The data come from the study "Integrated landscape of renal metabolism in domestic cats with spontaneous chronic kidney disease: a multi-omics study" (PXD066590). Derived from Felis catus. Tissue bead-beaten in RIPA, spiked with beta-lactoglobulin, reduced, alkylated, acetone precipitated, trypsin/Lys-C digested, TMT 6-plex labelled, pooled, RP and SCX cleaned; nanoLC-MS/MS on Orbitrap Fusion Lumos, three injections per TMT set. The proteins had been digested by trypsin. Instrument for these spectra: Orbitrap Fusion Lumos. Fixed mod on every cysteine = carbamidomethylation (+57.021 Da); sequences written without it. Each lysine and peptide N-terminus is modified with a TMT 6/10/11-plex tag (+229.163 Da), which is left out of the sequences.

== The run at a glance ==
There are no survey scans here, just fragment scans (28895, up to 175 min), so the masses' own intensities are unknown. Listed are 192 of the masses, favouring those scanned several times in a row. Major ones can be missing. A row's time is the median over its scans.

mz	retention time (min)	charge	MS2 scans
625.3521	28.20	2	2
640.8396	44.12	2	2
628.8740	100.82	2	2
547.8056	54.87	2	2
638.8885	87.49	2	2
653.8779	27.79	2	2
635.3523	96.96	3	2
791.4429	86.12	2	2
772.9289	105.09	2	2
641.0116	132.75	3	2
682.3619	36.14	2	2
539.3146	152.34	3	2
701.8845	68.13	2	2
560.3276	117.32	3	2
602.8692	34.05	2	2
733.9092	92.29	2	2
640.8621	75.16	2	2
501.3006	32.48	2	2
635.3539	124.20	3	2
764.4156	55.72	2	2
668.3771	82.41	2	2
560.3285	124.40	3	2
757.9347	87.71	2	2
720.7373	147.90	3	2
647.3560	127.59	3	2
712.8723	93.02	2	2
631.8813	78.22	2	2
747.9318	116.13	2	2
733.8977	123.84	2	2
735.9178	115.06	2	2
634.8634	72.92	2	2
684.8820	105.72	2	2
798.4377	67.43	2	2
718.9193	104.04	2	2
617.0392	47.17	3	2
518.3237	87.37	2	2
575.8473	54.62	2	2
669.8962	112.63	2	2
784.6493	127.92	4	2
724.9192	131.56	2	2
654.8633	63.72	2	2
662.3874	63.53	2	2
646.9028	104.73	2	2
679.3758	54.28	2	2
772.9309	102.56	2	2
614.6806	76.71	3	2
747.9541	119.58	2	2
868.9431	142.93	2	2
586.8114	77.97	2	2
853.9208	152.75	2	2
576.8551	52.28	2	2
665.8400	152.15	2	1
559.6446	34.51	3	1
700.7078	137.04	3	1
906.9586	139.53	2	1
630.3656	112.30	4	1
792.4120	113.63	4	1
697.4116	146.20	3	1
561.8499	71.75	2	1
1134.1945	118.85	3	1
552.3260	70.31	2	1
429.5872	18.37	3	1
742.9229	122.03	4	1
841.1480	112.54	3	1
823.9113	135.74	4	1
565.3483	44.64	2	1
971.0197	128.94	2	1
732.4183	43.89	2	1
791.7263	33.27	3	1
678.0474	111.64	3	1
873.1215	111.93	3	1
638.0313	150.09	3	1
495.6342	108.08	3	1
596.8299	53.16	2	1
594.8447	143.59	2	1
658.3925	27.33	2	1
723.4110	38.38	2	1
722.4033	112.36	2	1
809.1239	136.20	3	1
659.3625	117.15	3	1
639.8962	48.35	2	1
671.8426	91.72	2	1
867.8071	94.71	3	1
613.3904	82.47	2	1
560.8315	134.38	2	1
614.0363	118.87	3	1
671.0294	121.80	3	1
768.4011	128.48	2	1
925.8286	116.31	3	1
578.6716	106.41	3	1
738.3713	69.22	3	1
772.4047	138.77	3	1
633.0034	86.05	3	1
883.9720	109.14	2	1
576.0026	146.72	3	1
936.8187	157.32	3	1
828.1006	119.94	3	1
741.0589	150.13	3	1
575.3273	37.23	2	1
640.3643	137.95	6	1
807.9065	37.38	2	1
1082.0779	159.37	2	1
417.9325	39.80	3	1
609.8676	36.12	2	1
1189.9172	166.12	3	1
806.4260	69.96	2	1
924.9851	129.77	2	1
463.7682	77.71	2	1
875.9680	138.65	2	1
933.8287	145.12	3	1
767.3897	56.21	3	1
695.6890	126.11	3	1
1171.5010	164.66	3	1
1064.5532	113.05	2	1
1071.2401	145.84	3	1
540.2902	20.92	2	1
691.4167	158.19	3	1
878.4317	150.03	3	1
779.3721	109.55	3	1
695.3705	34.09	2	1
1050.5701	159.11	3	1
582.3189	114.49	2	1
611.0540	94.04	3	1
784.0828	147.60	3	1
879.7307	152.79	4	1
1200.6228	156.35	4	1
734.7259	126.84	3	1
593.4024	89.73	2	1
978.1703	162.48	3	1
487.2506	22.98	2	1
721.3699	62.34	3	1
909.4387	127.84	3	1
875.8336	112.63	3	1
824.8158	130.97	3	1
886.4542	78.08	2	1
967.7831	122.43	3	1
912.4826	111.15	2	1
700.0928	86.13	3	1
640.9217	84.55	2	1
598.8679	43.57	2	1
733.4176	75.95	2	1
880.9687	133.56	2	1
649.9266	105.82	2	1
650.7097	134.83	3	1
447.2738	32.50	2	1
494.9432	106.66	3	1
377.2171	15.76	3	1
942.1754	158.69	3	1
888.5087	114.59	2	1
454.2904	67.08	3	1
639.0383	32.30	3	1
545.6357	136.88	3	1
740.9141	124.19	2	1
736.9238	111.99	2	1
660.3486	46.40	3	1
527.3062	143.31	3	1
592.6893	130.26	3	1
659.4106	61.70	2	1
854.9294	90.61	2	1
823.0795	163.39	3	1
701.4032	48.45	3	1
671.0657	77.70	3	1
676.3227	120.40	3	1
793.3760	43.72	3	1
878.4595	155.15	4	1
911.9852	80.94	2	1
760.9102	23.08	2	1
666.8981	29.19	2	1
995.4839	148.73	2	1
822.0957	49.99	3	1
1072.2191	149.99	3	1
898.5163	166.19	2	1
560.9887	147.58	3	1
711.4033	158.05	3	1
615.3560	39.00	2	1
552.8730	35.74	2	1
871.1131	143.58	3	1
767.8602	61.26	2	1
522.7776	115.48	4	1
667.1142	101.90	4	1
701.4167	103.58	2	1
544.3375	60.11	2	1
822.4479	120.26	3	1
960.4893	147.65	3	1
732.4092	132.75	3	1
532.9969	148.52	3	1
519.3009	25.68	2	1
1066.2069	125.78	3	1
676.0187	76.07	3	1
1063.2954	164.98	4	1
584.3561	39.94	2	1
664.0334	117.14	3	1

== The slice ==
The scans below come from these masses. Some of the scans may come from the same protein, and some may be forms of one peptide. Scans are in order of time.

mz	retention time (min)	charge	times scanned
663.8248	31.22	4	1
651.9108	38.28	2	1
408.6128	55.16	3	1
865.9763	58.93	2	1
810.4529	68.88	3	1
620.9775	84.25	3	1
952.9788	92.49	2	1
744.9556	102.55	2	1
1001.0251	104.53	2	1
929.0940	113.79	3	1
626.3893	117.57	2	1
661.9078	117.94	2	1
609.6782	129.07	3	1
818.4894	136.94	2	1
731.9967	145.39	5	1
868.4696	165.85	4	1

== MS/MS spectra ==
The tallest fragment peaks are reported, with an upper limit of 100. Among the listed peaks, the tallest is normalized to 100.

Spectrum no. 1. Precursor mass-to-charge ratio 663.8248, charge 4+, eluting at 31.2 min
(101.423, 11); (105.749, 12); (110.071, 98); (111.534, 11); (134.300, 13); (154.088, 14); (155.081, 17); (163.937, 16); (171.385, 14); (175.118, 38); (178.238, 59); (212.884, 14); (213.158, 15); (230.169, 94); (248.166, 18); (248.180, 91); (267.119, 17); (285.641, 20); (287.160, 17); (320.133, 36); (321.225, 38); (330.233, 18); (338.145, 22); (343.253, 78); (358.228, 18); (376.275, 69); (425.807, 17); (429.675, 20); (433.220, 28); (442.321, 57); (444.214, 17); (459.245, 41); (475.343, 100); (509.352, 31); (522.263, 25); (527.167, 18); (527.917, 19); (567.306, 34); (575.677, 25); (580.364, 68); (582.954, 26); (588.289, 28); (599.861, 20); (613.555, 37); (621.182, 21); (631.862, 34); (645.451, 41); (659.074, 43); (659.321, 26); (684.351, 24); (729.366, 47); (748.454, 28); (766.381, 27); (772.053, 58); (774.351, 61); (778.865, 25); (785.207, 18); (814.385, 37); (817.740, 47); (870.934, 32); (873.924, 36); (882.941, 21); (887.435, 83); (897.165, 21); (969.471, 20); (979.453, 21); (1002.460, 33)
Peak annotations: {"immonium H": 110.071, "y1": 175.118, "intact tag": 230.169, "y4-18^2": 285.641, "internal AHQ[+0.9840]": 338.145, "y3": 459.245, "b3": 567.306, "y4": 588.289, "precursor-18^4": 659.321, "y6": 774.351, "y12^2": 778.865, "y13^2": 814.385, "y14^2": 870.934, "y7": 887.435, "y8": 1002.460}
Proposed peptide: EAHQ[+0.9840]SEIAHRFNDLGEEHFR 20%; else EAHQSEIAHRFNDLGEEHFR picked at isotope +1 10%; else EAHQSEIAHRFN[+0.9840]DLGEEHFR 10%; else another sequence or form 60%
Protein: Albumin (ALB, P49064), if the peptide is right

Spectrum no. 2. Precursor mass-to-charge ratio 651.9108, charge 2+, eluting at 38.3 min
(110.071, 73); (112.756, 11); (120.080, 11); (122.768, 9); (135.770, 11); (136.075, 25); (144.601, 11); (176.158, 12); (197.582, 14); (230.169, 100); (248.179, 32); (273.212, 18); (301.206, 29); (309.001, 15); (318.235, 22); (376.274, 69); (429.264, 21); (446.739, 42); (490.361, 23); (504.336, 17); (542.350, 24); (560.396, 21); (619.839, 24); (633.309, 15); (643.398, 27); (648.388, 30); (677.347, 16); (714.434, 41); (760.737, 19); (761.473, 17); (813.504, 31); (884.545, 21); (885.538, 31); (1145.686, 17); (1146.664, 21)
Peak annotations: {"intact tag": 230.169, "a1": 273.212, "b1": 301.206, "y1": 376.274, "b2": 429.264, "y2": 504.336, "b3": 542.350, "precursor-17^2": 643.398, "y4": 648.388, "y5": 761.473}
Proposed peptide: AQIIGSQK 99%
Protein: Threonine synthase N-terminal domain-containing protein (THNSL1, A0ABI7YCG1)

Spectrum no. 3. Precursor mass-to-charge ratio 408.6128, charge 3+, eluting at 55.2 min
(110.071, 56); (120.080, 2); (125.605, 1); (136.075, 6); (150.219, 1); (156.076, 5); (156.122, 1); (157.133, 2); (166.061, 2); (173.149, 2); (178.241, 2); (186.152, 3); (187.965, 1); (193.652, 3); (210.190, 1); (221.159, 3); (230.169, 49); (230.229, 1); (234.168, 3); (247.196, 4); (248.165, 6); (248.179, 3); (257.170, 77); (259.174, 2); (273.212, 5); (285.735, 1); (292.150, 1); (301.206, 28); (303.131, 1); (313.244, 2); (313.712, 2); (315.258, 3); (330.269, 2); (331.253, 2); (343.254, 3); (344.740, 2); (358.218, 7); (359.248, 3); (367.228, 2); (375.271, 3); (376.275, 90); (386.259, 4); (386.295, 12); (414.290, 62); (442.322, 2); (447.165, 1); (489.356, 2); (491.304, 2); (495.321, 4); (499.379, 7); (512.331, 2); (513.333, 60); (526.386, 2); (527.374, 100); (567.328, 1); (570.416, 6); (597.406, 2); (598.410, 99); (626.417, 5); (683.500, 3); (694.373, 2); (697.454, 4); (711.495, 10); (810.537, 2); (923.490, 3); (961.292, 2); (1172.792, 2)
Peak annotations: {"immonium H": 110.071, "intact tag": 230.169, "y2^2": 257.170, "a1": 273.212, "b1": 301.206, "y3^2": 313.712, "y1-17": 359.248, "y1": 376.275, "a2": 386.295, "b2": 414.290, "y2-18": 495.321, "a3": 499.379, "y2": 513.333, "b3": 527.374, "a4": 570.416, "b4": 598.410, "y3": 626.417, "a5": 683.500, "y4": 697.454, "b5": 711.495, "y5": 810.537}
Proposed peptide: AILAIHK 99%
Protein: Actinin alpha 4 (ACTN4, A0ABI8AA22)

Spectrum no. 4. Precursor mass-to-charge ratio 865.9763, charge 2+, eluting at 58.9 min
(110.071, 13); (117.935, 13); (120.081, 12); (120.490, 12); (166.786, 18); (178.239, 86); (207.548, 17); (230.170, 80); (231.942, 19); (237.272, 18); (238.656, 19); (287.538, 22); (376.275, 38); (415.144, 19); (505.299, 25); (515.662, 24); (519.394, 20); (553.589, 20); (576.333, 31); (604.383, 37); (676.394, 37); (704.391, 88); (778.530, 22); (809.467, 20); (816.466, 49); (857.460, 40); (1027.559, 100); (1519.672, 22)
Peak annotations: {"immonium F": 120.081, "intact tag": 230.170, "y1": 376.275, "b2": 505.299, "b3": 576.333, "y3": 604.383, "a4": 676.394, "b4": 704.391, "y5": 816.466, "precursor-17^2": 857.460, "y7": 1027.559}
Proposed peptide: FQAQPNPDEVK 99%
Protein: Nudix hydrolase domain-containing protein (NUDT7, A0ABI7WP96)

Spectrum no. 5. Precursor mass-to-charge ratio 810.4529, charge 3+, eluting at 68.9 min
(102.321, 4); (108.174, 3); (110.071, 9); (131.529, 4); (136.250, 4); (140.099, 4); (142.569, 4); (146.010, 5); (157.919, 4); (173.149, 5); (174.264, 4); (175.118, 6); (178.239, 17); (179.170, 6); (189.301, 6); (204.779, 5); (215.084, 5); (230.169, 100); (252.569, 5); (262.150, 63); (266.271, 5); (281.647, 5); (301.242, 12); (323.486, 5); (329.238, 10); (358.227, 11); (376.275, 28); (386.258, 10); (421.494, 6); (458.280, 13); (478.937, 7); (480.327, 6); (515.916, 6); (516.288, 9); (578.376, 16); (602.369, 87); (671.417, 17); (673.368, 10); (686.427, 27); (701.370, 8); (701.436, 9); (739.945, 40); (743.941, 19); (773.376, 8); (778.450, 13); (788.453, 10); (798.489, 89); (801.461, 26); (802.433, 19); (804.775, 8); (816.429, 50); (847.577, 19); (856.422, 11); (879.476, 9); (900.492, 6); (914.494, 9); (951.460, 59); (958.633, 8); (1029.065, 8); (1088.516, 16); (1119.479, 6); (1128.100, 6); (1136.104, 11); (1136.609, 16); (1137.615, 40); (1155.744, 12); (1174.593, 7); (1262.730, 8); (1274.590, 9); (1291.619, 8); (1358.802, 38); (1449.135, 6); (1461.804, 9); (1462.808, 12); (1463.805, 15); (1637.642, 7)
Peak annotations: {"immonium H": 110.071, "intact tag": 230.169, "a1": 301.242, "b1": 329.238, "y1": 376.275, "b2": 458.280, "y6^2": 578.376, "y3": 602.369, "y7^2": 671.417, "b4": 673.368, "y4": 701.436, "y8^2": 739.945, "internal HWKP": 778.450, "y9-18^2": 788.453, "y5": 798.489, "precursor-17^3": 804.775, "b9^2": 816.429, "b11^2": 914.494, "b6": 951.460, "b7": 1088.516, "y6": 1155.744, "b8": 1274.590}
Proposed peptide: VETNYDHWKPVPEK 99%
Protein: N-acylethanolamine-hydrolyzing acid amidase (NAAA, A0ABI7X3P4)

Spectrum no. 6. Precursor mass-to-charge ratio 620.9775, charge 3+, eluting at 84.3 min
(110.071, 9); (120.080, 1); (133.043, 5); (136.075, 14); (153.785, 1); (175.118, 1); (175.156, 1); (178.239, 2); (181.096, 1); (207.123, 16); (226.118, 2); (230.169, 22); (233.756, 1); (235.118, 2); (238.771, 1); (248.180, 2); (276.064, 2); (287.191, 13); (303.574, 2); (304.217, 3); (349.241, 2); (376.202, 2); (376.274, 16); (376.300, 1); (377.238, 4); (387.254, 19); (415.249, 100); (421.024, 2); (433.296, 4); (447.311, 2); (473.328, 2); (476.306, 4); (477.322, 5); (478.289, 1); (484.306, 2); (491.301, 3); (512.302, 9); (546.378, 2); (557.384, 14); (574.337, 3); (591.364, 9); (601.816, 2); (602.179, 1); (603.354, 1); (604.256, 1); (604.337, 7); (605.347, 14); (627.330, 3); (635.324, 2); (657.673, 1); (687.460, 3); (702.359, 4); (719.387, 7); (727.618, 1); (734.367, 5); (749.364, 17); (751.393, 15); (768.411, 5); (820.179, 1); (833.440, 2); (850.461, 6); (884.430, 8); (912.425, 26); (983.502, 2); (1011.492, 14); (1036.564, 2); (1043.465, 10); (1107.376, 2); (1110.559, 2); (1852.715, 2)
Peak annotations: {"immonium F": 120.080, "immonium C(cam)": 133.043, "immonium Y": 136.075, "intact tag": 230.169, "a1": 349.241, "y1": 376.274, "b1": 377.238, "b2": 476.306, "y2": 491.301, "b3": 605.347, "y4-17": 702.359, "y4": 719.387, "b4": 768.411, "b6": 1043.465}
Proposed peptide: FVEYCDVNNDK 99%
Protein: SPARC related modular calcium binding 2 (SMOC2, A0ABI7Y763)
Likely co-fragmented peptide: FEEGGYVVCNTK, charge 3, m/z 620.99; its peaks: y2 477.322, y3 591.364, b3 635.324, b5 749.364, y4 751.393, y5 850.461, b6 912.425, b7 1011.492, b8 1110.559

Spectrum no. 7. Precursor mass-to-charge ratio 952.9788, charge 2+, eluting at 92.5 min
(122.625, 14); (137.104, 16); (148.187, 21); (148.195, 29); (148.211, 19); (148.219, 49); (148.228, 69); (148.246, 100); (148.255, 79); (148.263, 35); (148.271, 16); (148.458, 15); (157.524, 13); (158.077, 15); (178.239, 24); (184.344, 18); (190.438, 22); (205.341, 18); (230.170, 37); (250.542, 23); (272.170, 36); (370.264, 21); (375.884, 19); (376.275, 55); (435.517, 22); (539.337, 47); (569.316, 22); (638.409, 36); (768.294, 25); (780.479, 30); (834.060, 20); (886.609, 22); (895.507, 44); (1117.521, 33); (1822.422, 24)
Peak annotations: nothing assigned
Proposed peptide: unknown

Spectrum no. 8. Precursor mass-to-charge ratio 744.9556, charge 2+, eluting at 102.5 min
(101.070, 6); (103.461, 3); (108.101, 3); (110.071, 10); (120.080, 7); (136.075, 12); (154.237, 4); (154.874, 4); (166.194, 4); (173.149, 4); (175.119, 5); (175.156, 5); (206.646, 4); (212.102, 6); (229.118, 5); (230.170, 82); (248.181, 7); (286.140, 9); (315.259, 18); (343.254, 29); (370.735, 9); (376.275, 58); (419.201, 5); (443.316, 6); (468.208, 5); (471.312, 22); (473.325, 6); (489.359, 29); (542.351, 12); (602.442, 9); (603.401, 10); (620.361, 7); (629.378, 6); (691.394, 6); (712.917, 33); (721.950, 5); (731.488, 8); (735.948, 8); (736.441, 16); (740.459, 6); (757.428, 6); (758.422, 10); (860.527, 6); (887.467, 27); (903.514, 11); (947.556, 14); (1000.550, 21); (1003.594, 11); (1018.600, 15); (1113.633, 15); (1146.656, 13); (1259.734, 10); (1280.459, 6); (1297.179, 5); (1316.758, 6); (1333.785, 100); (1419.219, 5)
Peak annotations: {"immonium Q": 101.070, "intact tag": 230.170, "a1": 315.259, "b1": 343.254, "y1": 376.275, "a2": 443.316, "b2": 471.312, "y2": 489.359, "b3": 542.351, "y3": 602.442, "b4": 629.378, "y4": 731.488, "precursor-18^2": 735.948, "precursor-17^2": 736.441, "b5": 758.422, "y5": 860.527, "b6": 887.467, "y6": 947.556, "b7": 1000.550, "y7": 1018.600, "b8": 1113.633, "y8": 1146.656}
Proposed peptide: LQASEELLK 99%
Protein: Nucleoside diphosphate kinase (NME2, A0ABI7Y4P9)

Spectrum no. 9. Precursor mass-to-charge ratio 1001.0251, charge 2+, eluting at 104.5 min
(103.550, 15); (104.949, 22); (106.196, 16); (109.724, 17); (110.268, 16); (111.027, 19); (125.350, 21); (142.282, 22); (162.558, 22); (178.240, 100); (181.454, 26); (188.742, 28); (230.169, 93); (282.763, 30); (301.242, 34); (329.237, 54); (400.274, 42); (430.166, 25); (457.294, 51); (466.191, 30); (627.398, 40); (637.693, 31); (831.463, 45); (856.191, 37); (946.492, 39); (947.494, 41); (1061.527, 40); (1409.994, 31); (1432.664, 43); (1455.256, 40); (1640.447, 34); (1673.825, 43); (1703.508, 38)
Peak annotations: {"intact tag": 230.169, "a1": 301.242, "b1": 329.237, "b2": 400.274, "b3": 457.294, "b5": 627.398, "y9": 831.463, "y10": 946.492, "y10+i": 947.494, "y11": 1061.527}
Proposed peptide: VAGLGPSEDDAGGLASTVR 90%
Protein: Cytoskeleton associated protein 4 (CKAP4, A0ABI7ZVG0)

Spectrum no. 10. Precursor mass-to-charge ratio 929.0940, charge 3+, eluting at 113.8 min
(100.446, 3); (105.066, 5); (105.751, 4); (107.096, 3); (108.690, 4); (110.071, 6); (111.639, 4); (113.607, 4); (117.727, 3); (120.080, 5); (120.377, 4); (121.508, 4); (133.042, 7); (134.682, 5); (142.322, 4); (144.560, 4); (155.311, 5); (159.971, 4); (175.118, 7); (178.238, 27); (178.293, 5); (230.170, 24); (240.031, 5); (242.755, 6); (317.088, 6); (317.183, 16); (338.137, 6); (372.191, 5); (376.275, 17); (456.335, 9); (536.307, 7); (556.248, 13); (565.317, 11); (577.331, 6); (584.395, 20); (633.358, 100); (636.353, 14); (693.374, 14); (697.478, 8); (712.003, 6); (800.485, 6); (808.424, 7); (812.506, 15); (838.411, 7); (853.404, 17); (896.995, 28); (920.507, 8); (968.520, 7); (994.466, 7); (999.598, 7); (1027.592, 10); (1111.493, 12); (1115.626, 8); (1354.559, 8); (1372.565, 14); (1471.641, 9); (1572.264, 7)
Peak annotations: {"immonium F": 120.080, "immonium C(cam)": 133.042, "intact tag": 230.170, "y3^2": 317.183, "y1": 376.275, "y2": 536.307, "b3": 565.317, "y3": 633.358, "b4": 636.353, "b5": 693.374, "b6": 853.404, "y6": 920.507, "b8": 1111.493, "b10-18": 1354.559, "b10": 1372.565, "b11": 1471.641}
Proposed peptide: TYAAGCEECTVFSCSSIPCK 99%
Protein: Metalloproteinase inhibitor 1 (TIMP1, A0ABI7W0N2)

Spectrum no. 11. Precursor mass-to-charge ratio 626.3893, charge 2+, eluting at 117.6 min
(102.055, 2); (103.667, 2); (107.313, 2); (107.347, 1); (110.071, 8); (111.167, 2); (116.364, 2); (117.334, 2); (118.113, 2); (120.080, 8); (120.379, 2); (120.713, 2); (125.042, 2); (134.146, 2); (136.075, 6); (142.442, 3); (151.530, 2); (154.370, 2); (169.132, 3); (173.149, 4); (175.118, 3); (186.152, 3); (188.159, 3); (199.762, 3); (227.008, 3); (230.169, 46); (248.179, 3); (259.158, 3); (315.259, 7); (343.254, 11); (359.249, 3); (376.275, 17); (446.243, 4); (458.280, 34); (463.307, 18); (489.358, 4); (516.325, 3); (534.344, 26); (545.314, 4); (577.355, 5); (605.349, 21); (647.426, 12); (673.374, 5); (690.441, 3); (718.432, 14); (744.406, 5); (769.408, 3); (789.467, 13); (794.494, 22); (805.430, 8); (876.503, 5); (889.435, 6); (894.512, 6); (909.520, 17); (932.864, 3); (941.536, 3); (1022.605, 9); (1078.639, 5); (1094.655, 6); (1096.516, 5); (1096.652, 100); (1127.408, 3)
Peak annotations: {"immonium F": 120.080, "intact tag": 230.169, "a1": 315.259, "b1": 343.254, "y1-17": 359.249, "y1": 376.275, "b2": 458.280, "y2": 463.307, "y3-18": 516.325, "y3": 534.344, "a3": 577.355, "b3": 605.349, "y4": 647.426, "a4": 690.441, "b4": 718.432, "b5": 789.467, "y5": 794.494, "b6": 876.503, "y6": 909.520}
Proposed peptide: LDFIASK 99%
Protein: Actinin alpha 4 (ACTN4, A0ABI8AA22)

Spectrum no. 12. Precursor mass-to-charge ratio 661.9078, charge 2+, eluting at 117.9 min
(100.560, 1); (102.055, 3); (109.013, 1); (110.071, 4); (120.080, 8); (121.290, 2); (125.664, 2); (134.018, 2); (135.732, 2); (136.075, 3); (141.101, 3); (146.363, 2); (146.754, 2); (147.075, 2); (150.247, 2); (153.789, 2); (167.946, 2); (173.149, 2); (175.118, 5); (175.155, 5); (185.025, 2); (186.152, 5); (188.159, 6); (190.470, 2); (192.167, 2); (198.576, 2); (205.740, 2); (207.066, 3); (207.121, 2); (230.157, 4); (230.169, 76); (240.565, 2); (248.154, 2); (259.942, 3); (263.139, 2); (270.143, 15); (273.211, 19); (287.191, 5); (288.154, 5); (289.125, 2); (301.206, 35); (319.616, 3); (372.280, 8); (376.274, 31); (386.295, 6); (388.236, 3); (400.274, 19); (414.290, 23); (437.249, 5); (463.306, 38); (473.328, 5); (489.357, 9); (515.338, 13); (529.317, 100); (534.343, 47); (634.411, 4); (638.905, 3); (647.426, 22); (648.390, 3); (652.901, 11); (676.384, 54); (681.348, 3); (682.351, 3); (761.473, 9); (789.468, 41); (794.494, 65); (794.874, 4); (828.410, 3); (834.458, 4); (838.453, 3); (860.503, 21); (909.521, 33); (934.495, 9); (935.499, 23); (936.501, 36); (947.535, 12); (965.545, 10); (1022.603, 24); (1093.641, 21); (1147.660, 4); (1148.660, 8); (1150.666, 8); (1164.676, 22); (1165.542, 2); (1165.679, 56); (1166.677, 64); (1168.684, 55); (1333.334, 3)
Against scan 11, this peptide measures about 71.04 Da heavier. Shared peaks include scan 11's y1, y2, y3, y4, y5 and y6. Shifted by that mass: scan 11's b1 to 414.290 (b2 here), b2 to 529.317 (b3 here), b3 to 676.384 (b4 here), b4 to 789.468 (b5 here), b5 to 860.503 (b6 here).
Peak annotations: {"immonium F": 120.080, "intact tag": 230.169, "a1": 273.211, "b1": 301.206, "y1": 376.274, "a2": 386.295, "b2": 414.290, "y2": 463.306, "b3": 529.317, "y3": 534.343, "y4": 647.426, "a4": 648.390, "precursor-18^2": 652.901, "b4": 676.384, "a5": 761.473, "b5": 789.468, "y5": 794.494, "b6": 860.503, "y6": 909.521, "b7": 947.535, "y7": 1022.603}
Proposed peptide: ALDFIASK 99%
Protein: Actinin alpha 4 (ACTN4, A0ABI8AA22)

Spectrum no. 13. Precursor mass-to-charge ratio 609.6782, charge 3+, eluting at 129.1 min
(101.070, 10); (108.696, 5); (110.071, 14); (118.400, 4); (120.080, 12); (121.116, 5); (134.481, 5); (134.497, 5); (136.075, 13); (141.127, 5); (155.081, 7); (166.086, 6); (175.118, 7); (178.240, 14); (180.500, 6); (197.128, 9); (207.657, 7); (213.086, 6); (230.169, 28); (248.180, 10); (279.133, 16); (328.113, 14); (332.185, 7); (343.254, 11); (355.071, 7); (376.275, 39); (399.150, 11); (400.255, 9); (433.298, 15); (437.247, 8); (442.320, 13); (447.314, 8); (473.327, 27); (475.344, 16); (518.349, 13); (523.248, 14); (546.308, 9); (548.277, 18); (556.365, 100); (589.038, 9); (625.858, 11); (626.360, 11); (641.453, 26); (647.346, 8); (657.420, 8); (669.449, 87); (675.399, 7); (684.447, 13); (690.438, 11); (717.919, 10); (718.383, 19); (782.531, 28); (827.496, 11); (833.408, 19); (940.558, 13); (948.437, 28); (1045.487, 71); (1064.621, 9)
Peak annotations: {"y1": 175.118, "internal PD": 213.086, "intact tag": 230.169, "internal PDD": 328.113, "b1": 343.254, "internal PDDA": 399.150, "b2": 442.320, "y10^2": 523.248, "y5": 548.277, "b3": 556.365, "a4": 641.453, "y6": 647.346, "b4": 669.449, "y7": 718.383, "b5": 782.531, "y8": 833.408, "y9": 948.437, "y10": 1045.487}
Proposed peptide: IVNLLPDDAVNSATR 99%
Protein: Serpin B10 (SERPINB10, A0ABI7X796)

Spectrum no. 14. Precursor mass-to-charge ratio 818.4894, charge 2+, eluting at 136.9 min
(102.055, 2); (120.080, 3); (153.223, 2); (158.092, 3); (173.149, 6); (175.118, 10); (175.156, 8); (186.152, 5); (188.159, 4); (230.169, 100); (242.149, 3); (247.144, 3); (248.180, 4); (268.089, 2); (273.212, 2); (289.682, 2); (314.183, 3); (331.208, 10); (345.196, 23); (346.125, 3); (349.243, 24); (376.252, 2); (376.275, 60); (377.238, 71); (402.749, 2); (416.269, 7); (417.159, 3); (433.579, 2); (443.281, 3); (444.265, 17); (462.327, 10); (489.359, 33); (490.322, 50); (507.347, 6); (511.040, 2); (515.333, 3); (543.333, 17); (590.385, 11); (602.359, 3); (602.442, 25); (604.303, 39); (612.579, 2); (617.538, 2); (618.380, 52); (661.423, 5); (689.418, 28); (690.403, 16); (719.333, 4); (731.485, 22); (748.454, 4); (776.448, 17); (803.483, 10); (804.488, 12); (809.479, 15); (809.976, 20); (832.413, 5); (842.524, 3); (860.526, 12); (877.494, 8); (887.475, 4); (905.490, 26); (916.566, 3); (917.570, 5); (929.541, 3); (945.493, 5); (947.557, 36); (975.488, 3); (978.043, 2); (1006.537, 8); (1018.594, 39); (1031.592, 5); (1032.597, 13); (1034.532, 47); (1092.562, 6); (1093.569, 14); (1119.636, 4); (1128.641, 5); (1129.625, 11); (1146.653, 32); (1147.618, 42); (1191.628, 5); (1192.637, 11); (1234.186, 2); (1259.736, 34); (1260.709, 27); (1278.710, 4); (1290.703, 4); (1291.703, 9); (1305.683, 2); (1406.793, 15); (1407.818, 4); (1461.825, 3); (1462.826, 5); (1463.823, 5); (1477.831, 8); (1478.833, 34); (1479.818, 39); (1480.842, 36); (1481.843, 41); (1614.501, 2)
Against scan 8, this peptide measures about 147.07 Da heavier. The peaks in common include scan 8's y1, y2, y3, y4, y5, y6, y7 and y8. Moved by the same mass: scan 8's b1 to 490.322 (b2 here), b2 to 618.380 (b3 here), b3 to 689.418 (b4 here), b4 to 776.448 (b5 here), b5 to 905.490 (b6 here).
Peak annotations: {"immonium E": 102.055, "immonium F": 120.080, "intact tag": 230.169, "internal LQ": 242.149, "internal SEE": 346.125, "a1": 349.243, "y1": 376.275, "b1": 377.238, "internal ASEE": 417.159, "a2": 462.327, "y2": 489.359, "b2": 490.322, "a3": 590.385, "y3": 602.442, "b3": 618.380, "a4": 661.423, "b4": 689.418, "y4": 731.485, "a5": 748.454, "b5": 776.448, "precursor-18^2": 809.479, "precursor-17^2": 809.976, "y5-18": 842.524, "y5": 860.526, "a6": 877.494, "b6-18": 887.475, "b6": 905.490, "y6-18": 929.541, "y6": 947.557, "a7": 1006.537, "y7": 1018.594, "b7": 1034.532, "a8": 1119.636, "y8-18": 1128.641, "y8": 1146.653, "b8": 1147.618, "y9": 1259.736, "b9": 1260.709}
Proposed peptide: FLQASEELLK 99%
Protein: Nucleoside diphosphate kinase (NME2, A0ABI7Y4P9)

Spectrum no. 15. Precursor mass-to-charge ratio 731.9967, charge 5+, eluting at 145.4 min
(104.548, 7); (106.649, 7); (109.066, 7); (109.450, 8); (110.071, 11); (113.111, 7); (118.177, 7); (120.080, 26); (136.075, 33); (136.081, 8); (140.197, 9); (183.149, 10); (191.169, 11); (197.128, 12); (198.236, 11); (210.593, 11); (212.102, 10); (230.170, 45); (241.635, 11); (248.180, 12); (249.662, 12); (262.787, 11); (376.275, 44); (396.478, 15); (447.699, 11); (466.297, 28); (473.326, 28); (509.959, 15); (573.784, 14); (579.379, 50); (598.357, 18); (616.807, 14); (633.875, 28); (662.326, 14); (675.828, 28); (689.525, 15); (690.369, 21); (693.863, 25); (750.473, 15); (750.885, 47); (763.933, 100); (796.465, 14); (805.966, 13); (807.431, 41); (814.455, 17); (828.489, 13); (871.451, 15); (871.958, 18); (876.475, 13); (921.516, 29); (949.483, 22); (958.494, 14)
Peak annotations: {"immonium F": 120.080, "immonium Y": 136.075, "intact tag": 230.170, "y1": 376.275, "y6^2": 598.357, "y7^2": 633.875, "b10^2": 693.863, "b11^2": 750.885, "y9^2": 763.933, "b12^2": 807.431, "y10^2": 814.455, "b13^2": 871.451, "b13^2+i": 871.958, "b15-18^2": 949.483, "b15^2": 958.494}
Proposed peptide: MEAVLRENVDNLQSSLTPYADEFKAK 90%
Protein: Apolipoprotein A-IV (APOA4, M3W955)

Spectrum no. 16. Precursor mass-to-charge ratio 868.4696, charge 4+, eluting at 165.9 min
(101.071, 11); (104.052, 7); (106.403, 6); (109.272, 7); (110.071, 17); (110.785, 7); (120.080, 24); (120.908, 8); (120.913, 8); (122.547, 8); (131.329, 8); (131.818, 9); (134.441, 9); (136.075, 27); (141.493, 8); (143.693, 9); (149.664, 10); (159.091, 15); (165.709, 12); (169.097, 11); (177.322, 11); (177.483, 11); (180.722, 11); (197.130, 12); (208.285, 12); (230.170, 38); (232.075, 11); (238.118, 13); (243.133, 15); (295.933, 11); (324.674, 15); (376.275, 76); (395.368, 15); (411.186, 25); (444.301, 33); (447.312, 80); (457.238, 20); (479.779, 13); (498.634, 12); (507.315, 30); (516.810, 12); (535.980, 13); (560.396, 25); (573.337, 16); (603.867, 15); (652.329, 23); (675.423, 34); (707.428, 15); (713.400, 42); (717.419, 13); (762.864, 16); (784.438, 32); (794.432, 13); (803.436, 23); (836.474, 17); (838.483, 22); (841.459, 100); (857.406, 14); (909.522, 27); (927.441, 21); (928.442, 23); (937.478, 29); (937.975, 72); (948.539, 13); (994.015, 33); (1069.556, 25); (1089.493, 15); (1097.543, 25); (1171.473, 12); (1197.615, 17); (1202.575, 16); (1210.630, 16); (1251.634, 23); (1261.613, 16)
Peak annotations: {"immonium Q": 101.071, "immonium Y": 136.075, "intact tag": 230.170, "y1": 376.275, "internal PPTD": 411.186, "b2": 444.301, "y2": 447.312, "internal VTQQ": 457.238, "y3": 560.396, "internal PPTDIQ": 652.329, "y4": 675.423, "b5": 713.400, "b6": 784.438, "y5": 838.483, "b7": 841.459, "y6": 909.522, "y7": 1069.556, "y8": 1197.615, "b11": 1251.634}
Proposed peptide: TLPGDAGPPTDIQLVTQQVIQCAYDIAK 90%
Protein: Arf-GAP domain-containing protein (GIT2, A0ABI7Y878)

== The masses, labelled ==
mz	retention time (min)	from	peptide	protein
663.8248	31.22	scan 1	EAHQ[+0.9840]SEIAHRFNDLGEEHFR (only a guess)	ALB, if the peptide is right
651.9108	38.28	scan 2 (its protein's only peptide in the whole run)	AQIIGSQK	THNSL1 (rests on one peptide)
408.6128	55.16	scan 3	AILAIHK	ACTN4
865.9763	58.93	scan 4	FQAQPNPDEVK	NUDT7
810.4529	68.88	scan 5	VETNYDHWKPVPEK	NAAA
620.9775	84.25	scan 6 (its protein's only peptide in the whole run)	FVEYCDVNNDK	SMOC2 (rests on one peptide)
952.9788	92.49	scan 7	unknown	-
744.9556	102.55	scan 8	LQASEELLK	NME2
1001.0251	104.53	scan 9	VAGLGPSEDDAGGLASTVR	CKAP4
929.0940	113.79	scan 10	TYAAGCEECTVFSCSSIPCK	TIMP1
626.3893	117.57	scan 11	LDFIASK	ACTN4
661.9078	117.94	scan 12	ALDFIASK	ACTN4
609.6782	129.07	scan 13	IVNLLPDDAVNSATR	SERPINB10
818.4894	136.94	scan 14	FLQASEELLK	NME2
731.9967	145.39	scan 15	MEAVLRENVDNLQSSLTPYADEFKAK	APOA4
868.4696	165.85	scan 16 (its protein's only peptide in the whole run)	TLPGDAGPPTDIQLVTQQVIQCAYDIAK	GIT2 (rests on one peptide)

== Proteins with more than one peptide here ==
- Scans 3, 11 and 12: 3 peptides of Actinin alpha 4 (ACTN4, A0ABI8AA22). These scans cover residues 228-235 and 699-705 of its 1078 residues.
- Scans 8 and 14: 2 peptides of Nucleoside diphosphate kinase (NME2, A0ABI7Y4P9). These scans cover residues 40-49 of its 152 residues.